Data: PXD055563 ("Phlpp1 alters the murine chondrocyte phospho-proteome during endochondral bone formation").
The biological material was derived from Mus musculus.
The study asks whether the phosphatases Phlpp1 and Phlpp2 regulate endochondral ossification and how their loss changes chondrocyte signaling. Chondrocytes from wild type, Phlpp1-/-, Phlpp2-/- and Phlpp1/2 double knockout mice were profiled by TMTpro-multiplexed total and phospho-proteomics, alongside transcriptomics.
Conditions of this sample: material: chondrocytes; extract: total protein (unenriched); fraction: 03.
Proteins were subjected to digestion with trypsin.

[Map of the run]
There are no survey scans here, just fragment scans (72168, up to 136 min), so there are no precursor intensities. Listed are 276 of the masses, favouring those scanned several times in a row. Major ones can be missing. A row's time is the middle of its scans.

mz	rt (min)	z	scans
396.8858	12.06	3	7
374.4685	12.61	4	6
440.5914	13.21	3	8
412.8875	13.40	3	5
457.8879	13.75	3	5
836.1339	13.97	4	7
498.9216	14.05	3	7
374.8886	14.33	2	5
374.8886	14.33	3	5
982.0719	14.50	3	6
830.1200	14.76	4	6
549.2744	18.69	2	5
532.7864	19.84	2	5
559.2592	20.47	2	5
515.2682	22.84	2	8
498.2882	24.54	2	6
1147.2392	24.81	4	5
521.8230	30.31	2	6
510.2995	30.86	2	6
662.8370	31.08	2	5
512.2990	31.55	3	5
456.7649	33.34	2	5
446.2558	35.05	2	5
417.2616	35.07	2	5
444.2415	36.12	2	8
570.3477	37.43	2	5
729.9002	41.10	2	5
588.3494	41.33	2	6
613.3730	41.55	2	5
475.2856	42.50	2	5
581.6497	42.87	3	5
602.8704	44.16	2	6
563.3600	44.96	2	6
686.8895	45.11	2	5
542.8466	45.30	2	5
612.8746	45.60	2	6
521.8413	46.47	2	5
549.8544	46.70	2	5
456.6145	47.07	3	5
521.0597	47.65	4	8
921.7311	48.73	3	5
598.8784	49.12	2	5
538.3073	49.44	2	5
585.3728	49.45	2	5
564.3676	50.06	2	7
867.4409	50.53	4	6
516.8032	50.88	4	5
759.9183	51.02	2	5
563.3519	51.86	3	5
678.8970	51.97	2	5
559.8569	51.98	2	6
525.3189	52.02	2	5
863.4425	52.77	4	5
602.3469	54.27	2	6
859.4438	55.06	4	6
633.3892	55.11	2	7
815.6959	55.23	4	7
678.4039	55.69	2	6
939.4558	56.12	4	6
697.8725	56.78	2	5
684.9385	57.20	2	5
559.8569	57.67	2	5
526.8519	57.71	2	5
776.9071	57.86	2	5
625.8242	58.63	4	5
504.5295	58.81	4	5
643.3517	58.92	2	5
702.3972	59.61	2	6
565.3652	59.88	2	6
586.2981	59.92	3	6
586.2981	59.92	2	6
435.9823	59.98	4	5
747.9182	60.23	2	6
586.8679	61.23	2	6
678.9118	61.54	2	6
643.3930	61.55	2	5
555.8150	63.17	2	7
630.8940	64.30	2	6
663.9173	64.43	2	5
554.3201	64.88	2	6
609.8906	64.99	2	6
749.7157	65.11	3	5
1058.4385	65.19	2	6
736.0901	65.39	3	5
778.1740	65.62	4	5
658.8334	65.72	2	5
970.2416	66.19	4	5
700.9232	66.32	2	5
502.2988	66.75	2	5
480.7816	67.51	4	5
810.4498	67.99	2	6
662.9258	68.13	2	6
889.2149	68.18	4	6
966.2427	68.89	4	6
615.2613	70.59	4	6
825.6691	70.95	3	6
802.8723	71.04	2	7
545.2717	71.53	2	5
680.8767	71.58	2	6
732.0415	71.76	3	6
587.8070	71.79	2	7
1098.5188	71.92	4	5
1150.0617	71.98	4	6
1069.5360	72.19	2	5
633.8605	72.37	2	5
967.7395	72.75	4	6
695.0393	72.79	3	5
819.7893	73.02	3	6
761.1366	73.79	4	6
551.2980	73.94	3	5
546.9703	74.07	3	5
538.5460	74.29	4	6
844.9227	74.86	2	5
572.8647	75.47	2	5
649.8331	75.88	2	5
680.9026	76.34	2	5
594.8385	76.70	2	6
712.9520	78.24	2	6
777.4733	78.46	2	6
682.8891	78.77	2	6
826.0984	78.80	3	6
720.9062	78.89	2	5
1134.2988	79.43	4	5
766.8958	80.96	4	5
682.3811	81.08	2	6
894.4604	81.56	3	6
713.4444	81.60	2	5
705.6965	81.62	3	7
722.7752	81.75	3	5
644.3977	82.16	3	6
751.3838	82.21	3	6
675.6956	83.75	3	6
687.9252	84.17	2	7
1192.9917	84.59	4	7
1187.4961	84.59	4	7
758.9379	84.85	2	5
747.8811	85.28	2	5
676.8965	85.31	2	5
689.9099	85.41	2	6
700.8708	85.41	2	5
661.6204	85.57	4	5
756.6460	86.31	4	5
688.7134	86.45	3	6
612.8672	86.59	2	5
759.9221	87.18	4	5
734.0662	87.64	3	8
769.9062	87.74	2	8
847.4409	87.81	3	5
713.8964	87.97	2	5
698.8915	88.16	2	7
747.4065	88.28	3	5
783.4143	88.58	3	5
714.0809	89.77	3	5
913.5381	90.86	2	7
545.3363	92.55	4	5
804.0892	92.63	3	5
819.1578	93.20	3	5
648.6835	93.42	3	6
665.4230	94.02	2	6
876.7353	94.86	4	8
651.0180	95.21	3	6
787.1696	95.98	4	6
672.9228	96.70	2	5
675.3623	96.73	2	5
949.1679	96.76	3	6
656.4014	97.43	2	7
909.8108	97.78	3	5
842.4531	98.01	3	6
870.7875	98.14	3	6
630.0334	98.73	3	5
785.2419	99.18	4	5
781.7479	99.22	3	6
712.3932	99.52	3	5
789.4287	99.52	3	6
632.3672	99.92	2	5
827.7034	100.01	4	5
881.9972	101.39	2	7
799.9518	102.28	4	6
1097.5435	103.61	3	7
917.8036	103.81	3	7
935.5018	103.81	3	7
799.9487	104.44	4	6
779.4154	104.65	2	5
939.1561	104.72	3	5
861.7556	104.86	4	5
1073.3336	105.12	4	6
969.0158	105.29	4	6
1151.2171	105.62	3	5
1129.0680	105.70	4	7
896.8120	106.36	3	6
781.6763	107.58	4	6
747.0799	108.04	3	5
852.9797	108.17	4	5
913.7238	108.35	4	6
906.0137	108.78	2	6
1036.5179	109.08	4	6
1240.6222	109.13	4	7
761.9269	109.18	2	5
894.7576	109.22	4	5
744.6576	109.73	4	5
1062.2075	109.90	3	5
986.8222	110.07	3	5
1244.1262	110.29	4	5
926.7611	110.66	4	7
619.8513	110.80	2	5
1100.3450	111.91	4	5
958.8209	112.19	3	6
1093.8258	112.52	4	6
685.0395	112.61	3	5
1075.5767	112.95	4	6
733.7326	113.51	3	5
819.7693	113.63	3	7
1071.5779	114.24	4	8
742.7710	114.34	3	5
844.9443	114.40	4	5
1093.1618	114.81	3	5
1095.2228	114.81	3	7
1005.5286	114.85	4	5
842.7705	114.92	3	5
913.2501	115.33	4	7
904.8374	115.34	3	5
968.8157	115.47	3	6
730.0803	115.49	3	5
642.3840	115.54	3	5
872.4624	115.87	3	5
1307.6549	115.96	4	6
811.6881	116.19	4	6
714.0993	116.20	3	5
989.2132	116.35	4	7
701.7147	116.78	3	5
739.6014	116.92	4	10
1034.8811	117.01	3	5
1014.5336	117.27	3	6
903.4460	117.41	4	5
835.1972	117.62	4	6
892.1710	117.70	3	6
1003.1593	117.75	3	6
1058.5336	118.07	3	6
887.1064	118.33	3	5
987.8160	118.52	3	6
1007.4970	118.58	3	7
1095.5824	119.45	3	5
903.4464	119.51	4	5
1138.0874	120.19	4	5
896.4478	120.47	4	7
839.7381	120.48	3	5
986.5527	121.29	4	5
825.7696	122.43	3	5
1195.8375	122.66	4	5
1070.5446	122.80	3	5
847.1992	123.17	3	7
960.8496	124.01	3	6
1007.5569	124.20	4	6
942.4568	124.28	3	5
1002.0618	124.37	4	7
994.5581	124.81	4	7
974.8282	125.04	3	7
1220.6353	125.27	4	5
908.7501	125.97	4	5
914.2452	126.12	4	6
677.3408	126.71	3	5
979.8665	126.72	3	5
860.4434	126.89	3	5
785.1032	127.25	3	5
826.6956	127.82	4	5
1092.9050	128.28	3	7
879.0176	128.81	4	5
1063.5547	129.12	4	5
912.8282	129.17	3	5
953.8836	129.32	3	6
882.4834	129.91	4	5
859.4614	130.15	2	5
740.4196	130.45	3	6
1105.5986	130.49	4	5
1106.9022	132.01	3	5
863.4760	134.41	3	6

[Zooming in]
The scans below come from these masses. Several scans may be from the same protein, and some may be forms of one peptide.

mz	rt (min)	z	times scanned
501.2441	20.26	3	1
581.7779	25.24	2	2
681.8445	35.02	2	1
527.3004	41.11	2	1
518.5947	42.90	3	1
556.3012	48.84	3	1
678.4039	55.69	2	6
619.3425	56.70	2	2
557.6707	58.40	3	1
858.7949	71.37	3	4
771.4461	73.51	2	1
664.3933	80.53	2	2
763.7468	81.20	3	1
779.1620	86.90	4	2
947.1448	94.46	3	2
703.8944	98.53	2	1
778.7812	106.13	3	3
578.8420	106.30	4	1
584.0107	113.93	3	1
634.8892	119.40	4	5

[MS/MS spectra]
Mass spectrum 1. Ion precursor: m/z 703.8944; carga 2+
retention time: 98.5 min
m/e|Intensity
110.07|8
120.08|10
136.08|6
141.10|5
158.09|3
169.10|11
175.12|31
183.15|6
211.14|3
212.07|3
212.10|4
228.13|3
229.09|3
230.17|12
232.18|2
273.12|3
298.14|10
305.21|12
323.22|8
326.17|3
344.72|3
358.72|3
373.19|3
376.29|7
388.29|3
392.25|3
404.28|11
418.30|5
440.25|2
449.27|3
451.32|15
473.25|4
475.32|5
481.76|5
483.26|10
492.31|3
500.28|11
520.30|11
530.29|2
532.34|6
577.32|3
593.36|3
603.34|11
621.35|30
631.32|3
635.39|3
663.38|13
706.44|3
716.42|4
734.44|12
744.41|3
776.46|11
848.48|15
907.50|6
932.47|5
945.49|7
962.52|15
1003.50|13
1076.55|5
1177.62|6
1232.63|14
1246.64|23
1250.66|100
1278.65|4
Fragment matches: y1 at 175.12 | y4 at 500.28 | y5 at 631.32 | y6 at 744.41 | y8 at 932.47 | y9 at 1003.50 | b1 at 404.28 | b2 at 475.32 | b3 at 532.34 | b4 at 663.38 | b5 at 776.46 | b6 at 907.50 | y1-17 at 158.09 | y2-17 at 273.12 | y4-17 at 483.26 | a1 at 376.29 | a4 at 635.39 | int(PLD) at 326.17 | int(AGML) at 373.19 | cleaved tag at 305.21
Assignment: [TMTpro]-VAGMLMPLDR
Certainty: high

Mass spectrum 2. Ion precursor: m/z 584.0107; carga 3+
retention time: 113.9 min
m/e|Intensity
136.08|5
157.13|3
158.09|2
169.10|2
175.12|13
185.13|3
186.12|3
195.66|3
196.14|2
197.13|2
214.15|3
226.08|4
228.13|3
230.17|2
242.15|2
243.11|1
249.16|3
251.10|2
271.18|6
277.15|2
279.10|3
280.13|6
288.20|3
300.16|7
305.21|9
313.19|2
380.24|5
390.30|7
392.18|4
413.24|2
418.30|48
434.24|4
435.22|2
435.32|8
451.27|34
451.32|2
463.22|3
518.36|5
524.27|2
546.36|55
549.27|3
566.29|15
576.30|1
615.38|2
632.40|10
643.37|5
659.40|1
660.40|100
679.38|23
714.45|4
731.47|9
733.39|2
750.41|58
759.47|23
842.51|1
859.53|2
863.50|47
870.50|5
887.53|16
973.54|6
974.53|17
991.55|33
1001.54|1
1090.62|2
Fragment matches: y1 at 175.12 | y2 at 288.20 | y3 at 451.27 | y4 at 566.29 | y5 at 679.38 | y6 at 750.41 | y7 at 863.50 | y8 at 991.55 | y9 at 1090.62 | b1 at 418.30 | b2 at 546.36 | b3 at 660.40 | b4 at 759.47 | b5 at 887.53 | y1-17 at 158.09 | y2-17 at 271.18 | y3-17 at 434.24 | y4-17 at 549.27 | y6-17 at 733.39 | y8-18 at 973.54 | y8-17 at 974.53 | b3-17 at 643.37 | b5-17 at 870.50 | a1 at 390.30 | a2 at 518.36 | a3 at 632.40 | a4 at 731.47 | a5 at 859.53 | int(IA-28) at 157.13 | int(IA) at 185.13 | int(QI-28) at 214.15 | int(VQ) at 228.13 | int(QI) at 242.15 | int(QN) at 243.11 | int(YL-28) at 249.16 | int(DY-28) at 251.10 | int(YL) at 277.15 | int(DY) at 279.10 | int(ALD) at 300.16 | int(QIA) at 313.19 | int(LDY) at 392.18 | int(IALD) at 413.24 | int(ALDY) at 463.22 | imm. Y at 136.08 | cleaved tag at 305.21
Assignment: [TMTpro]-LQNVQIALDYLR
Certainty: high

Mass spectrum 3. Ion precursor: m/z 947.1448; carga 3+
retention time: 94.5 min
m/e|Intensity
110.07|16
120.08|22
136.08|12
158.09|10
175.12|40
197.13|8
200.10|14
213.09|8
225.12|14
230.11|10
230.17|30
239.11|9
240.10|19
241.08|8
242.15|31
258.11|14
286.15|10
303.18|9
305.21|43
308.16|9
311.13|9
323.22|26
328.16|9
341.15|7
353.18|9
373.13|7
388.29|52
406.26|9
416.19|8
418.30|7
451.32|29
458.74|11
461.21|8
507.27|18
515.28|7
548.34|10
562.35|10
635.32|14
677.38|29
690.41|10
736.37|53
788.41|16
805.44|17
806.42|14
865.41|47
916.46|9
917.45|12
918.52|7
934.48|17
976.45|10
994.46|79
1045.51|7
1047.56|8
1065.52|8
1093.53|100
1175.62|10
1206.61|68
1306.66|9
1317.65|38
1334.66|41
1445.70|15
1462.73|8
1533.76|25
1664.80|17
Fragment matches: y1 at 175.12 | y2 at 303.18 | y4 at 507.27 | y5 at 635.32 | y6 at 736.37 | y7 at 865.41 | y8 at 994.46 | y9 at 1093.53 | y10 at 1206.61 | y11 at 1334.66 | y12 at 1462.73 | y13 at 1533.76 | y14 at 1664.80 | b2 at 242.15 | b5 at 918.52 | b6 at 1047.56 | b7 at 1175.62 | b8 at 1306.66 | y1-17 at 158.09 | y2-17 at 286.15 | y8-18 at 976.45 | y11-17 at 1317.65 | y12-17 at 1445.70 | b2-17 at 225.12 | b3-18 at 353.18 | b6-18^2+ at 515.28 | int(AQ) at 200.10 | int(TQ) at 230.11 | int(QE-18) at 240.10 | int(QE) at 258.11 | int(AQQ) at 328.16 | int(QED) at 373.13 | int(QGFQ) at 461.21 | int(DK[TMTpro]) at 548.34 | int(K[TMTpro]E) at 562.35 | int(EDK[TMTpro]) at 677.38 | int(K[TMTpro]EQ) at 690.41 | int(QEDK[TMTpro]) at 805.44 | int(EDK[TMTpro]E) at 806.42 | imm. F at 120.08 | cleaved tag at 305.21
Assignment: LQEDK[TMTpro]EQMAQQLVEETQGFQR
Certainty: high

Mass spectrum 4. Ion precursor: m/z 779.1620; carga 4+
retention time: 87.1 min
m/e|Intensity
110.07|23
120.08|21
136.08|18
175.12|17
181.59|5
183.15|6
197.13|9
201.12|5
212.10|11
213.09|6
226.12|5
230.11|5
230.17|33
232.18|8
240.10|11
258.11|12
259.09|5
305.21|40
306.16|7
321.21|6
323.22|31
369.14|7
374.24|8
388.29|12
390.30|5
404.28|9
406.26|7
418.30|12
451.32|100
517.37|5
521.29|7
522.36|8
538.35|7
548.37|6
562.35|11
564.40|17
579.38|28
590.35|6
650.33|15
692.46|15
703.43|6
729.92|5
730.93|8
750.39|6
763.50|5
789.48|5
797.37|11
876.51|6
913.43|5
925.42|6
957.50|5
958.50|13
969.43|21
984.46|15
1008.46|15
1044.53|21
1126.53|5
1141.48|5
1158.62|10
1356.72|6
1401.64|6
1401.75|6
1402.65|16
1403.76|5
Fragment matches: y1 at 451.32 | y2 at 579.38 | y3 at 692.46 | y4 at 763.50 | b2 at 521.29 | b3 at 650.33 | b4 at 797.37 | b5 at 925.42 | y2-17 at 562.35 | y10-17^2+ at 729.92 | b6-18 at 1008.46 | cleaved tag at 305.21
Assignment: [TMTpro]-SEEM[Oxidation]QTVQQEQILQETQALQK[TMTpro]
Certainty: fairly high

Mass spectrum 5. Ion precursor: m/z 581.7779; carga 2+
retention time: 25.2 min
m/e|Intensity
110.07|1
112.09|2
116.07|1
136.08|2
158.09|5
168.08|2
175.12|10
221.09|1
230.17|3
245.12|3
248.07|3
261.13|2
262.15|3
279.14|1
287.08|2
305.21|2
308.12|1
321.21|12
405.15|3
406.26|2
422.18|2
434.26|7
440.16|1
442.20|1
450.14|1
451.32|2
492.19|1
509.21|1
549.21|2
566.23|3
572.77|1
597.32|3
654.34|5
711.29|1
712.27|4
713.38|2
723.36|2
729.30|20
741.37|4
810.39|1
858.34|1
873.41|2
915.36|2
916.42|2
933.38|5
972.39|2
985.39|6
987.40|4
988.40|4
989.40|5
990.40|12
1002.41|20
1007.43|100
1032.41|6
Fragment matches: y1 at 175.12 | y2 at 262.15 | y3 at 422.18 | y4 at 509.21 | y5 at 566.23 | y6 at 729.30 | b1 at 434.26 | b2 at 597.32 | b3 at 654.34 | b4 at 741.37 | y1-17 at 158.09 | y2-17 at 245.12 | y3-17 at 405.15 | y4-17 at 492.19 | y5-17 at 549.21 | y6-18 at 711.29 | y6-17 at 712.27 | b4-18 at 723.36 | a1 at 406.26 | a4 at 713.38 | precursor-18^2+ at 572.77 | int(YGS) at 308.12 | imm. R-17 at 112.09 | imm. Y at 136.08 | cleaved tag at 305.21
Assignment: [TMTpro]-EYGSC[Carbamidomethyl]SR
Certainty: high

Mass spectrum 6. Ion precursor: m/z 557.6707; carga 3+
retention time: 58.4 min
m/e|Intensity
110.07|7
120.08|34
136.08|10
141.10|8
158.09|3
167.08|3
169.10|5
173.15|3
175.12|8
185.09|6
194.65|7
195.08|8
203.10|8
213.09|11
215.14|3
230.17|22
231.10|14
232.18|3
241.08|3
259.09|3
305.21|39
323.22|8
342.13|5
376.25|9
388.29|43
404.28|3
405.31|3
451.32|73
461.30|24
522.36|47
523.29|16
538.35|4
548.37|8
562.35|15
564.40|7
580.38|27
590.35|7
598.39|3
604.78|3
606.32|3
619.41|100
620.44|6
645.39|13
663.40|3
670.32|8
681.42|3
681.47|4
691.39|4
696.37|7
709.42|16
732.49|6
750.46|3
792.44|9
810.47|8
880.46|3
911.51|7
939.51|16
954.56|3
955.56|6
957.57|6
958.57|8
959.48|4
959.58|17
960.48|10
Fragment matches: y1 at 451.32 | y2 at 522.36 | y3 at 619.41 | y4 at 732.49 | b2 at 580.38 | b3 at 709.42 | b4 at 810.47 | b5 at 939.51 | a3 at 681.42 | a5 at 911.51 | int(PA-28) at 141.10 | int(PA) at 169.10 | int(ET-28) at 203.10 | int(ET-18) at 213.09 | int(ET) at 231.10 | int(K[TMTpro]E) at 562.35 | int(K[TMTpro]ET-18) at 645.39 | int(K[TMTpro]ET) at 663.40 | int(K[TMTpro]ETE) at 792.44 | imm. F at 120.08 | cleaved tag at 305.21
Assignment: FK[TMTpro]ETELPAK[TMTpro]
Certainty: high

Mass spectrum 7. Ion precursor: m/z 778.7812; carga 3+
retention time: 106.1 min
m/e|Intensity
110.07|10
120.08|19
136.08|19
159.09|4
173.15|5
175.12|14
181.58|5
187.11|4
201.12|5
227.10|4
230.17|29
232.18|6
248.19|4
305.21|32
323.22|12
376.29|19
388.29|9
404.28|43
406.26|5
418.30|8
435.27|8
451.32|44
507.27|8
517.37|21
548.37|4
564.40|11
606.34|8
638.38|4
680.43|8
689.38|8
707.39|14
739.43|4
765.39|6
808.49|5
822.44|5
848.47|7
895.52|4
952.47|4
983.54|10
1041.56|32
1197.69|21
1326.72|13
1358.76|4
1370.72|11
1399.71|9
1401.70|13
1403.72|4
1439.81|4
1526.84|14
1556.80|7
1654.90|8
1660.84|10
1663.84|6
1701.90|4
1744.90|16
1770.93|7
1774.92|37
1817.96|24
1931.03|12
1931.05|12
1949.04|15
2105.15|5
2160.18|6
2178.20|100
Fragment matches: y1 at 451.32 | y2 at 564.40 | y10 at 1326.72 | y11 at 1439.81 | y12 at 1526.84 | y13 at 1654.90 | y14 at 1817.96 | y15 at 1931.05 | b1 at 404.28 | b2 at 517.37 | b3 at 680.43 | b4 at 808.49 | b5 at 895.52 | b14 at 1770.93 | a1 at 376.29 | imm. Y at 136.08 | cleaved tag at 305.21
Assignment: [TMTpro]-VIYQSLEGAVQAGQLK[TMTpro] plus a sodium ion in place of a proton (+21.982 Da), site not determined
Certainty: fairly high

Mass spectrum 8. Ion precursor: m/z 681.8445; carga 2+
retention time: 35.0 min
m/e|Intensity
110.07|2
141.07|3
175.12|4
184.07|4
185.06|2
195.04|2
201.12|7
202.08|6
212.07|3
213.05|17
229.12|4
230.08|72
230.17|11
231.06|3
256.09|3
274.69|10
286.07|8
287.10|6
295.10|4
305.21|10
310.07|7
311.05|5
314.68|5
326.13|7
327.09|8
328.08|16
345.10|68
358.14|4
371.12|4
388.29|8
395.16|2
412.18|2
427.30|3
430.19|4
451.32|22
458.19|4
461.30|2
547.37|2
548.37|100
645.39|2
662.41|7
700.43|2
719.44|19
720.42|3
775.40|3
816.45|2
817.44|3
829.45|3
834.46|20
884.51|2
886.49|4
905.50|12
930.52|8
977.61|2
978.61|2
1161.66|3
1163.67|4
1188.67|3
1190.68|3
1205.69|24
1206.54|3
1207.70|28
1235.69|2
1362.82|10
Fragment matches: y1 at 451.32 | y2 at 548.37 | y3 at 662.41 | y4 at 719.44 | y5 at 834.46 | y6 at 905.50 | b2 at 230.08 | b3 at 345.10 | b4 at 458.19 | y3-17 at 645.39 | y5-18 at 816.45 | y5-17 at 817.44 | b2-18 at 212.07 | b2-17 at 213.05 | b3-18 at 327.09 | b3-17 at 328.08 | a2 at 202.08 | a4 at 430.19 | int(DI-28) at 201.12 | int(DI) at 229.12 | int(DD) at 231.06 | int(DGN) at 287.10 | int(ADGN) at 358.14 | cleaved tag at 305.21
Assignment: NDDIADGNPK[TMTpro]
Certainty: high

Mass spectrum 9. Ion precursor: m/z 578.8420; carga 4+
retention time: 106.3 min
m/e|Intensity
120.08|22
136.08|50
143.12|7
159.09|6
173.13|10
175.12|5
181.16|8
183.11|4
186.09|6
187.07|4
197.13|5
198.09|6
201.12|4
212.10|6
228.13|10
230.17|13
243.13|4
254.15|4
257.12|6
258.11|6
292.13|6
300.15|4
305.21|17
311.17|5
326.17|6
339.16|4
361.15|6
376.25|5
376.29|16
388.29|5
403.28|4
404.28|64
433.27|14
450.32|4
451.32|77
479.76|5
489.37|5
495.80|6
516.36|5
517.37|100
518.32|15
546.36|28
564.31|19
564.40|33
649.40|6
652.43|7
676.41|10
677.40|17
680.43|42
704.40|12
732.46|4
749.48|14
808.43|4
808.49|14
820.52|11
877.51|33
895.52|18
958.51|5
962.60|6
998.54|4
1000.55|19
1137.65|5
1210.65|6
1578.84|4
Against scan 7, this peptide measures about 21.98 Da lighter. The peaks in common include scan 7's b1, b2, b3, b4, b5, y1 and y2.
Fragment matches: y1 at 451.32 | y2 at 564.40 | y4 at 749.48 | y5 at 820.52 | b1 at 404.28 | b2 at 517.37 | b3 at 680.43 | b4 at 808.49 | b5 at 895.52 | b7 at 1137.65 | y4-17 at 732.46 | b5-18 at 877.51 | a1 at 376.29 | a2 at 489.37 | a3 at 652.43 | int(SL-28) at 173.13 | int(SL-18) at 183.11 | int(GQ) at 186.09 | int(EG) at 187.07 | int(SL) at 201.12 | int(VQ) at 228.13 | int(LE) at 243.13 | int(QAG) at 257.12 | int(EGA) at 258.11 | int(YQ) at 292.13 | int(LEG) at 300.15 | imm. Y at 136.08 | cleaved tag at 305.21
Assignment: [TMTpro]-VIYQSLEGAVQAGQLK[TMTpro]
Certainty: high

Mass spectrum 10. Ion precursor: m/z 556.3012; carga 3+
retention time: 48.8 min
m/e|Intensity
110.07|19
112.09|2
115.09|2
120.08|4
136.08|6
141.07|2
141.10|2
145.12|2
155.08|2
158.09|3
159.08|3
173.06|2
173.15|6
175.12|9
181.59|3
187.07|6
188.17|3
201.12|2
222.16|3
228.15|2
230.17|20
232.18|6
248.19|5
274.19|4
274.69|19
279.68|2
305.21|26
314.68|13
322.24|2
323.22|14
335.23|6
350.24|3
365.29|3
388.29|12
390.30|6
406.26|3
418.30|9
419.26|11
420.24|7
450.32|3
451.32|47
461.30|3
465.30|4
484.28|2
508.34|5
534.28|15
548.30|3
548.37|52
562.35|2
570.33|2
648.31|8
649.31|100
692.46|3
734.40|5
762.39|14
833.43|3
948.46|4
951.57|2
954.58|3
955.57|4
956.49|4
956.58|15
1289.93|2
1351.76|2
Compared with scan 8, this peptide measures about 304.21 Da heavier. Recurring here: scan 8's y1 and y2. Moved by the same mass: that scan's b2 to 534.28, b3 to 649.31, b4 to 762.39.
Fragment matches: y1 at 451.32 | y2 at 548.37 | y2^2+ at 274.69 | b1 at 419.26 | b2 at 534.28 | b3 at 649.31 | b4 at 762.39 | b5 at 833.43 | b6 at 948.46 | a4 at 734.40 | int(AD-28) at 159.08 | int(DG) at 173.06 | int(AD) at 187.07 | cleaved tag at 305.21
Assignment: [TMTpro]-NDDIADGNPK[TMTpro]
Certainty: high

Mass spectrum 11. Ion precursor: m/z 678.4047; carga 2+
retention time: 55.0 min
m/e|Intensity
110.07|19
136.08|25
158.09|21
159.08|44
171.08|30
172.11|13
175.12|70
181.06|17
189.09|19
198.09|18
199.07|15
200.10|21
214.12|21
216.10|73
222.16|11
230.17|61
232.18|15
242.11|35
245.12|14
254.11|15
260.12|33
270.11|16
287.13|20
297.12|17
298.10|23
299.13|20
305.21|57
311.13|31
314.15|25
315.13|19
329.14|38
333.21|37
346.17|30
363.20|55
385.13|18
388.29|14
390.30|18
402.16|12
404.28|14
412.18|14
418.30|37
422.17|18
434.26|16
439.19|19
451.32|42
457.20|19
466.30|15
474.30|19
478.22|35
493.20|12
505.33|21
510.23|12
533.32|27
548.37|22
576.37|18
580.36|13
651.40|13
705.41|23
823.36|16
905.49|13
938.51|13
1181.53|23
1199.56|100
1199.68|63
Fragment matches: y1 at 451.32 | y2 at 580.36 | y3 at 651.40 | y6 at 938.51 | b1 at 418.30 | b2 at 505.33 | b3 at 576.37 | b4 at 705.41 | b6 at 905.49 | a1 at 390.30 | a3 at 548.37 | cleaved tag at 305.21
Assignment: [TMTpro]-LSAEAEK[TMTpro]
Certainty: fairly high

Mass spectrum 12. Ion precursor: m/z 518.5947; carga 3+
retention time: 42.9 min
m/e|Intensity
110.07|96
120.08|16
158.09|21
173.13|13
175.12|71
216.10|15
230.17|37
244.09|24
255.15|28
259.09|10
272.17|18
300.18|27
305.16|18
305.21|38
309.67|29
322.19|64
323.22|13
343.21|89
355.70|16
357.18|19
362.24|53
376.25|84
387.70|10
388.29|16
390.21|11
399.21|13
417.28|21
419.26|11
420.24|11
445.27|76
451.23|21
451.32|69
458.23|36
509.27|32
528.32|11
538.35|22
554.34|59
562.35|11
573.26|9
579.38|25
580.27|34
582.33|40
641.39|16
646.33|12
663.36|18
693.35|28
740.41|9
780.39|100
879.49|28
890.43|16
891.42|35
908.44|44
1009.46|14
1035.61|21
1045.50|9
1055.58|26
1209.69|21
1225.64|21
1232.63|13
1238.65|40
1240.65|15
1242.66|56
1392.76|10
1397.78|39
Fragment matches: y1 at 175.12 | y2 at 322.19 | y3 at 451.23 | y4 at 580.27 | y5 at 693.35 | y6 at 780.39 | y7 at 908.44 | y8 at 1045.50 | b1 at 362.24 | b2 at 509.27 | b3 at 646.33 | b4^2+ at 387.70 | y1-17 at 158.09 | y2-17 at 305.16 | y7-18 at 890.43 | y7-17 at 891.42 | b2-64 at 445.27 | b3-64 at 582.33 | imm. H at 110.07 | imm. F at 120.08 | cleaved tag at 305.21
Assignment: [TMTpro]-GM[Oxidation]HQSIEEFR
Certainty: high

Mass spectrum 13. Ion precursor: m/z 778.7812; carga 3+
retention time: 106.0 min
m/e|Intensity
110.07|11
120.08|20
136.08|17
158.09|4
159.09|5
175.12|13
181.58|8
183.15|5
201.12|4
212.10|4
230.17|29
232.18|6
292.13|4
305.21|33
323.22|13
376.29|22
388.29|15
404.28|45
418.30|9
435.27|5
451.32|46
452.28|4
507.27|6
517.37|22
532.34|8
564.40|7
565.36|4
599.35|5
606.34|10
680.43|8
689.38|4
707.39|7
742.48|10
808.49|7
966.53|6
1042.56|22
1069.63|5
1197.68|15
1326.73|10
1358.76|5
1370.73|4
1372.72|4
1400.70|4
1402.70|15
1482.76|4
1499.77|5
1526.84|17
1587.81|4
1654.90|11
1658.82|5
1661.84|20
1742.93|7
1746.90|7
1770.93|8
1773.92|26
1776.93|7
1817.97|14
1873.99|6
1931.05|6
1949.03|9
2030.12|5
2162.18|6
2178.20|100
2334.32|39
The same neutral mass and time as scan 7, whose b4, b14, y2, y10, y12, y13, y14 and y15 recur. So this is probably the same peptide, although on its own this scan gives no match.
Fragment matches: none made
Assignment: unknown

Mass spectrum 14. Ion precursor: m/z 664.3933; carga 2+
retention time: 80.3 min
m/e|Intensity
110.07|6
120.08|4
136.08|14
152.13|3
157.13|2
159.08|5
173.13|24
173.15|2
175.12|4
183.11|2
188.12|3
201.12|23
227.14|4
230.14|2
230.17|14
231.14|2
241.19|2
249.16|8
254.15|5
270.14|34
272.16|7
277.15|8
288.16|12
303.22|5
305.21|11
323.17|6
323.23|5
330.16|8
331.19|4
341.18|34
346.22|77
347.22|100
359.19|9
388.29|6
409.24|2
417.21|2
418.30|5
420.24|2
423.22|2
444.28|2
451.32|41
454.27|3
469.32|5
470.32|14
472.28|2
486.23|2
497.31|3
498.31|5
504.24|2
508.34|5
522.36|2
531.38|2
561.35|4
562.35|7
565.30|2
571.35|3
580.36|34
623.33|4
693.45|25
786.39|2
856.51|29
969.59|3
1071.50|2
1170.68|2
Fragment matches: y1 at 451.32 | y2 at 580.36 | y3 at 693.45 | y4 at 856.51 | y5 at 969.59 | b2 at 201.12 | b3 at 288.16 | b4 at 359.19 | b5 at 472.28 | y2-18 at 562.35 | y4-17^2+ at 420.24 | b2-18 at 183.11 | b3-18 at 270.14 | b4-18 at 341.18 | b5-18 at 454.27 | a2 at 173.13 | a4 at 331.19 | a5 at 444.28 | int(SA) at 159.08 | int(IY-28) at 249.16 | int(LSA-18) at 254.15 | int(LSA) at 272.16 | int(IY) at 277.15 | imm. Y at 136.08 | cleaved tag at 305.21
Assignment: SLSAIYLEK[TMTpro]
Certainty: high

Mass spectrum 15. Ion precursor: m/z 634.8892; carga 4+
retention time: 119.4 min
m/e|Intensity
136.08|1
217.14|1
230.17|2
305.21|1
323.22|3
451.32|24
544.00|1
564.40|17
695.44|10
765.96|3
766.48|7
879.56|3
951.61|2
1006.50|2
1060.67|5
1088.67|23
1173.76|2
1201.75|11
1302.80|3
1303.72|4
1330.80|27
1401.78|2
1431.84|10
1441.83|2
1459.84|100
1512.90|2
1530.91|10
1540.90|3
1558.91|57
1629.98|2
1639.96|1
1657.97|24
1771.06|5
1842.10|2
Fragment matches: none made
Assignment: no reliable match

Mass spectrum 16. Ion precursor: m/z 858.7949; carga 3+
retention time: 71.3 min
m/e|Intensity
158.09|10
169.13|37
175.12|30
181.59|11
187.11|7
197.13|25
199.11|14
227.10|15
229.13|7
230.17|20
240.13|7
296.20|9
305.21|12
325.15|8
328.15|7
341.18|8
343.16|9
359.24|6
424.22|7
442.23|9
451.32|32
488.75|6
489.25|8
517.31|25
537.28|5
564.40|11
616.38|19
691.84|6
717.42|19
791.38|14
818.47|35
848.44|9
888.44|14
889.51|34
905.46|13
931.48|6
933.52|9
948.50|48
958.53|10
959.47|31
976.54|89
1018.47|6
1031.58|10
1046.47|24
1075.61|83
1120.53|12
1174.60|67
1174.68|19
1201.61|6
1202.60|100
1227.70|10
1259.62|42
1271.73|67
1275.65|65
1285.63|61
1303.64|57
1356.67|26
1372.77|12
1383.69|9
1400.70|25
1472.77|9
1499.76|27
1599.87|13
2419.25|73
Fragment matches: y1 at 175.12 | y3 at 359.24 | y5 at 517.31 | y6 at 616.38 | y7 at 717.42 | y8 at 818.47 | y9 at 889.51 | y10 at 976.54 | y11 at 1075.61 | y12 at 1174.68 | y13 at 1271.73 | y14 at 1372.77 | b4 at 848.44 | b5 at 905.46 | b6^2+ at 488.75 | b7^2+ at 537.28 | b8 at 1202.60 | b9 at 1303.64 | b10 at 1400.70 | b11 at 1499.76 | y1-17 at 158.09 | y2-17 at 229.13 | y10-18 at 958.53 | b5-17 at 888.44 | b6-17 at 959.47 | b9-18 at 1285.63 | b10-18^2+ at 691.84 | a8 at 1174.60 | a9 at 1275.65 | int(PV-28) at 169.13 | int(VS) at 187.11 | int(PV) at 197.13 | int(TP) at 199.11 | int(PE) at 227.10 | int(PVV) at 296.20 | int(PET) at 328.15 | cleaved tag at 305.21
Assignment: [TMTpro]-EREEGAPETPVVSATTVGTLAR
Certainty: high

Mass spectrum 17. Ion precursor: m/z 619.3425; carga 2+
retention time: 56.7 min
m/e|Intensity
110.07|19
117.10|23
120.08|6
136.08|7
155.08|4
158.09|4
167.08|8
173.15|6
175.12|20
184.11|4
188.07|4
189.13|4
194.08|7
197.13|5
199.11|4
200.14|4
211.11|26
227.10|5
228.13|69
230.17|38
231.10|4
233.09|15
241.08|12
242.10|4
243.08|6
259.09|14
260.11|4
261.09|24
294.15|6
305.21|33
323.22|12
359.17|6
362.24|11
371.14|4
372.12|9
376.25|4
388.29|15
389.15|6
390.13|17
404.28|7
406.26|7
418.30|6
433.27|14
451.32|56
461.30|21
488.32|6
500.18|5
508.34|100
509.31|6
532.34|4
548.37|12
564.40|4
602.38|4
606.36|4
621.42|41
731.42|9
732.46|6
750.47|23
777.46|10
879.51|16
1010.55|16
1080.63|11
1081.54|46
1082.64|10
Fragment matches: y1 at 451.32 | y2 at 508.34 | y3 at 621.42 | y4 at 750.47 | y5 at 879.51 | y6 at 1010.55 | b2 at 228.13 | b3 at 359.17 | y4-18 at 732.46 | b2-17 at 211.11 | a2 at 200.14 | int(QME-18) at 371.14 | int(MEE-18) at 372.12 | int(QME) at 389.15 | int(MEE) at 390.13 | cleaved tag at 305.21
Assignment: VQMEELGK[TMTpro]
Certainty: high

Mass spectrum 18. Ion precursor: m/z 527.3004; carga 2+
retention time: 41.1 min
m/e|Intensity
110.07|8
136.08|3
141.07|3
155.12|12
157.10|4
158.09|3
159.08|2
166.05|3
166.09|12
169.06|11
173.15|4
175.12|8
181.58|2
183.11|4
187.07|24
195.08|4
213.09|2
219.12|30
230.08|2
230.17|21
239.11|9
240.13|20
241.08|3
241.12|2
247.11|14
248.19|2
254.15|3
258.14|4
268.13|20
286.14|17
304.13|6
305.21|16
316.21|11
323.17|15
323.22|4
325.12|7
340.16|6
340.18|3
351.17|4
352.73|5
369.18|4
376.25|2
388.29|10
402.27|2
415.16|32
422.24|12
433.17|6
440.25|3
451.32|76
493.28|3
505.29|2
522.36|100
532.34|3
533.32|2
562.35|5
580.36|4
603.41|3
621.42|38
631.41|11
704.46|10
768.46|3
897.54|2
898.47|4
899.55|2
Fragment matches: y1 at 451.32 | y2 at 522.36 | y3 at 621.42 | y4 at 768.46 | b2 at 187.07 | b3 at 286.14 | b4 at 433.17 | y3-18 at 603.41 | y4-64 at 704.46 | b2-18 at 169.06 | b3-18 at 268.13 | b4-64 at 369.18 | b4-18 at 415.16 | a2 at 159.08 | a3 at 258.14 | int(GV) at 157.10 | int(VM[Oxidation]-28) at 219.12 | int(VM[Oxidation]) at 247.11 | int(GVM[Oxidation]) at 304.13 | cleaved tag at 305.21
Assignment: EGVM[Oxidation]VAK[TMTpro]
Certainty: high

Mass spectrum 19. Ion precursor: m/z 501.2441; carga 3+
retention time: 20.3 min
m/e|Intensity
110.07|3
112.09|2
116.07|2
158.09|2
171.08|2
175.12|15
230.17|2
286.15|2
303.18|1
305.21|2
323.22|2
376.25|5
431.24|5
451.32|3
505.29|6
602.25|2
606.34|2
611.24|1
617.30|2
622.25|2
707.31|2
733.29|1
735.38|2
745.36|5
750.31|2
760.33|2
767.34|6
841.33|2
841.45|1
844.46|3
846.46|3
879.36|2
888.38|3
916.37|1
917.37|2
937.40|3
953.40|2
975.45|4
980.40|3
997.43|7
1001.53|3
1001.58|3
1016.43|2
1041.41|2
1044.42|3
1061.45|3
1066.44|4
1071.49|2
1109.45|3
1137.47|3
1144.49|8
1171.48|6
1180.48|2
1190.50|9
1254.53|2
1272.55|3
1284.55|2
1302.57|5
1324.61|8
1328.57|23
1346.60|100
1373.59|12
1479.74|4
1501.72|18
Fragment matches: y1 at 175.12 | y2 at 303.18 | y3 at 431.24 | y5 at 617.30 | y6 at 745.36 | y8 at 997.43 | b1 at 376.25 | b2 at 505.29 | b3 at 606.34 | b7 at 1071.49 | y1-17 at 158.09 | y2-17 at 286.15 | y7-17 at 879.36 | y8-17 at 980.40 | y9-17 at 1109.45 | precursor at 1501.72 | imm. R-17 at 112.09 | cleaved tag at 305.21
Assignment: [TMTpro]-AETEQGEQQR + a sodium ion in place of a proton (+21.982 Da) (site open)
Certainty: fairly high

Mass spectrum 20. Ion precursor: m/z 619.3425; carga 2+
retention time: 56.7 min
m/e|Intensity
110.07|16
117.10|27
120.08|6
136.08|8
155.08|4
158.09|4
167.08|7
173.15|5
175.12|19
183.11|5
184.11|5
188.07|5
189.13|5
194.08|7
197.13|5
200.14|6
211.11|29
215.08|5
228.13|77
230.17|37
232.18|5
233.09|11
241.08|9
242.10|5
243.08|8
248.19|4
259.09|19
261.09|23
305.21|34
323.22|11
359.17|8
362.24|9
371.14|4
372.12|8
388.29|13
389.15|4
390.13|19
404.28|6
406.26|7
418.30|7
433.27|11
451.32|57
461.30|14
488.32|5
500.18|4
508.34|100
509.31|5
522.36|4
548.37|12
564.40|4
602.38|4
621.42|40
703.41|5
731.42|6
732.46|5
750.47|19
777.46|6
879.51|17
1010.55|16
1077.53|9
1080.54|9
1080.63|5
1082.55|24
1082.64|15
The same precursor as scan 17 and at about the same time. Recurring here: scan 17's b2, b3, y1, y2, y3, y4, y5 and y6.
Fragment matches: y1 at 451.32 | y2 at 508.34 | y3 at 621.42 | y4 at 750.47 | y5 at 879.51 | y6 at 1010.55 | b2 at 228.13 | b3 at 359.17 | y4-18 at 732.46 | b2-17 at 211.11 | a2 at 200.14 | int(ME-28) at 233.09 | int(ME-18) at 243.08 | int(ME) at 261.09 | int(QME-18) at 371.14 | int(MEE-18) at 372.12 | int(QME) at 389.15 | int(MEE) at 390.13 | cleaved tag at 305.21
Assignment: VQMEELGK[TMTpro]
Certainty: high

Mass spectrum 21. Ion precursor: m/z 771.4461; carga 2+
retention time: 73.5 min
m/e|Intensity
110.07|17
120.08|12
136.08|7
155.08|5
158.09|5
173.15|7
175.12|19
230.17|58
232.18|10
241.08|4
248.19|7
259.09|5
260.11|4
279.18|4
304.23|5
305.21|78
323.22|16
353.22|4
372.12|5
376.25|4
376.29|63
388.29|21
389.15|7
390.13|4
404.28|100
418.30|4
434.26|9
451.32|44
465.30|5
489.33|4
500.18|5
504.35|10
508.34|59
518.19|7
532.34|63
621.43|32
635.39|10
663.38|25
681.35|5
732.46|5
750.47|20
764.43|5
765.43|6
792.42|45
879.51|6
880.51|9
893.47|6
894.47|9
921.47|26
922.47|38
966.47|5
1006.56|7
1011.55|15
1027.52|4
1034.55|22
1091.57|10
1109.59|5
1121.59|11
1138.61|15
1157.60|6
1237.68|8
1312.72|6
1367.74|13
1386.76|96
Compared with scan 17, this peptide measures about 304.21 Da heavier. Recurring here: scan 17's y1, y2, y3, y4 and y5. Moved by the same mass: that scan's b2 to 532.34, b3 to 663.38.
Fragment matches: y1 at 451.32 | y2 at 508.34 | y3 at 621.43 | y4 at 750.47 | y5 at 879.51 | y7 at 1138.61 | b1 at 404.28 | b2 at 532.34 | b3 at 663.38 | b4 at 792.42 | b5 at 921.47 | b6 at 1034.55 | b7 at 1091.57 | y4-18 at 732.46 | y7-17 at 1121.59 | a1 at 376.29 | a2 at 504.35 | a3 at 635.39 | a4 at 764.43 | a5 at 893.47 | a6 at 1006.56 | int(EE-18) at 241.08 | int(EE) at 259.09 | int(QM) at 260.11 | int(MEE-18) at 372.12 | int(QME) at 389.15 | int(MEE) at 390.13 | int(QMEE) at 518.19 | cleaved tag at 305.21
Assignment: [TMTpro]-VQMEELGK[TMTpro]
Certainty: high

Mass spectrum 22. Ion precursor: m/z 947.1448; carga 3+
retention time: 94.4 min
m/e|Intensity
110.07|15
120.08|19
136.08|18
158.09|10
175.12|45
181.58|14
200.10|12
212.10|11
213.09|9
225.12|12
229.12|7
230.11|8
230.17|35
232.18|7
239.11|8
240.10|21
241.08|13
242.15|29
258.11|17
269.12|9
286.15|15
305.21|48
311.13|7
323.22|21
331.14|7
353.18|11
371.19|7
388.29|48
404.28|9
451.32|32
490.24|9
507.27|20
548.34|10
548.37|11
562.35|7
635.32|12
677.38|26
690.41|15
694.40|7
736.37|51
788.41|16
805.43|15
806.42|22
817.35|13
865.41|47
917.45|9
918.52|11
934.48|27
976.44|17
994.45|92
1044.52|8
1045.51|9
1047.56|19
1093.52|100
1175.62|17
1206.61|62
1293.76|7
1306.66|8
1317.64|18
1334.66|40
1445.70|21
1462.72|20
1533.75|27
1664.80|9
The same precursor as scan 3 and at about the same time. The peaks in common include that scan's y7, y8, y9, y10, y11, y12, y13 and y14.
Fragment matches: y1 at 175.12 | y4 at 507.27 | y5 at 635.32 | y6 at 736.37 | y7 at 865.41 | y8 at 994.45 | y9 at 1093.52 | y10 at 1206.61 | y11 at 1334.66 | y12 at 1462.72 | y13 at 1533.75 | y14 at 1664.80 | b2 at 242.15 | b3 at 371.19 | b5 at 918.52 | b6 at 1047.56 | b7 at 1175.62 | b8 at 1306.66 | y1-17 at 158.09 | y2-17 at 286.15 | y4-17 at 490.24 | y8-18 at 976.44 | y11-17 at 1317.64 | y12-17 at 1445.70 | b2-17 at 225.12 | b3-18 at 353.18 | int(AQ) at 200.10 | int(TQ-18) at 212.10 | int(VE) at 229.12 | int(TQ) at 230.11 | int(QE-18) at 240.10 | int(QE) at 258.11 | int(QMA) at 331.14 | int(DK[TMTpro]) at 548.34 | int(K[TMTpro]E) at 562.35 | int(EDK[TMTpro]) at 677.38 | int(K[TMTpro]EQ) at 690.41 | int(QEDK[TMTpro]) at 805.43 | int(EDK[TMTpro]E) at 806.42 | imm. F at 120.08 | cleaved tag at 305.21
Assignment: LQEDK[TMTpro]EQMAQQLVEETQGFQR
Certainty: high

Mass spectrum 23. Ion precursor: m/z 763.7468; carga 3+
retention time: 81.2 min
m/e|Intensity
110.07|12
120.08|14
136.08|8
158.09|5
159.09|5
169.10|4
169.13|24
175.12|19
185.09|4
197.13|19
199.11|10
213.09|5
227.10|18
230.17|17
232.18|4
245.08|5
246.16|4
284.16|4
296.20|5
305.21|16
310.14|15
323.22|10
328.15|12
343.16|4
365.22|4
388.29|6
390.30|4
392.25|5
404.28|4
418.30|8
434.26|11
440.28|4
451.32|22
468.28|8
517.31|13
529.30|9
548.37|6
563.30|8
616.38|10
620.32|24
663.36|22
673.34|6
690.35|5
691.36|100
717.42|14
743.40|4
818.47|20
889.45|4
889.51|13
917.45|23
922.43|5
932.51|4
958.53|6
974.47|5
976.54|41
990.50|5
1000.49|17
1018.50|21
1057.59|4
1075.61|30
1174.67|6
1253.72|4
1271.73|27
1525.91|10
Against scan 16, the neutral mass is about 285.14 Da lighter. The peaks in common include that scan's y6, y7, y8, y9, y10, y11, y12 and y13. Moved by the same mass: that scan's b4 to 563.30 (b2 here), b5 to 620.32 (b3 here), b8 to 917.45 (b6 here), b9 to 1018.50 (b7 here).
Fragment matches: y1 at 175.12 | y2 at 246.16 | y5 at 517.31 | y6 at 616.38 | y7 at 717.42 | y8 at 818.47 | y9 at 889.51 | y10 at 976.54 | y11 at 1075.61 | y12 at 1174.67 | y13 at 1271.73 | b1 at 434.26 | b2 at 563.30 | b3 at 620.32 | b4 at 691.36 | b6 at 917.45 | b7 at 1018.50 | y1-17 at 158.09 | y10-18 at 958.53 | y11-18 at 1057.59 | y11-18^2+ at 529.30 | y13-18 at 1253.72 | b4-18 at 673.34 | b7-18 at 1000.49 | a4 at 663.36 | a6 at 889.45 | a7 at 990.50 | int(AP) at 169.10 | int(PV-28) at 169.13 | int(PV) at 197.13 | int(TP) at 199.11 | int(PE) at 227.10 | int(PVV) at 296.20 | int(PET-18) at 310.14 | int(PET) at 328.15 | cleaved tag at 305.21
Assignment: [TMTpro]-EEGAPETPVVSATTVGTLAR
Certainty: high

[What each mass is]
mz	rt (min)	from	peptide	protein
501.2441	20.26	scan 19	[TMTpro]-AETEQGEQQR + a sodium ion in place of a proton (+21.982 Da) (site open)	Plec
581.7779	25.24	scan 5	[TMTpro]-EYGSC[Carbamidomethyl]SR	Plec
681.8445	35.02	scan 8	NDDIADGNPK[TMTpro]	Plec
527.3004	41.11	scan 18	EGVM[Oxidation]VAK[TMTpro]	Plec (or a close relative)
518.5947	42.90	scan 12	[TMTpro]-GM[Oxidation]HQSIEEFR	Plec
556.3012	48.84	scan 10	[TMTpro]-NDDIADGNPK[TMTpro]	Plec
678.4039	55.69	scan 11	[TMTpro]-LSAEAEK[TMTpro]	Plec
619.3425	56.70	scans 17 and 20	VQMEELGK[TMTpro]	Plec
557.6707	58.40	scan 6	FK[TMTpro]ETELPAK[TMTpro]	Plec
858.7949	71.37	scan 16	[TMTpro]-EREEGAPETPVVSATTVGTLAR	Plec
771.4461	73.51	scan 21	[TMTpro]-VQMEELGK[TMTpro]	Plec
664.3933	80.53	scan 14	SLSAIYLEK[TMTpro]	Plec
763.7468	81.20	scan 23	[TMTpro]-EEGAPETPVVSATTVGTLAR	Plec
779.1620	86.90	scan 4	[TMTpro]-SEEM[Oxidation]QTVQQEQILQETQALQK[TMTpro]	Plec
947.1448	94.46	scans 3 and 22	LQEDK[TMTpro]EQMAQQLVEETQGFQR	Plec
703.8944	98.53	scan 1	[TMTpro]-VAGMLMPLDR	Plec
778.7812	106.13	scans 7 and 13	[TMTpro]-VIYQSLEGAVQAGQLK[TMTpro] with a sodium ion in place of a proton (+21.982 Da) (unlocalised)	Plec
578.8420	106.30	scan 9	[TMTpro]-VIYQSLEGAVQAGQLK[TMTpro]	Plec
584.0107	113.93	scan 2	[TMTpro]-LQNVQIALDYLR	Plec
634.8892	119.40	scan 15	not assigned	-

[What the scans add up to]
- Scans 1, 2, 3, 4, 5, 6, 7, 8, 9, 10, 11, 12, 14, 16, 17, 18, 19, 20, 21, 22 and 23: 16 peptides of Plectin (Plec, Q9QXS1). These scans cover residues 2-11, 22-28, 150-171, 248-259, 270-279, 472-480, 489-504, 705-714, 1102-1108, 1188-1194, 1224-1232, 1865-1874, 2380-2387, 2491-2511 and 2618-2638 of its 4691 residues. 1 of the peptides could also come from a close relative.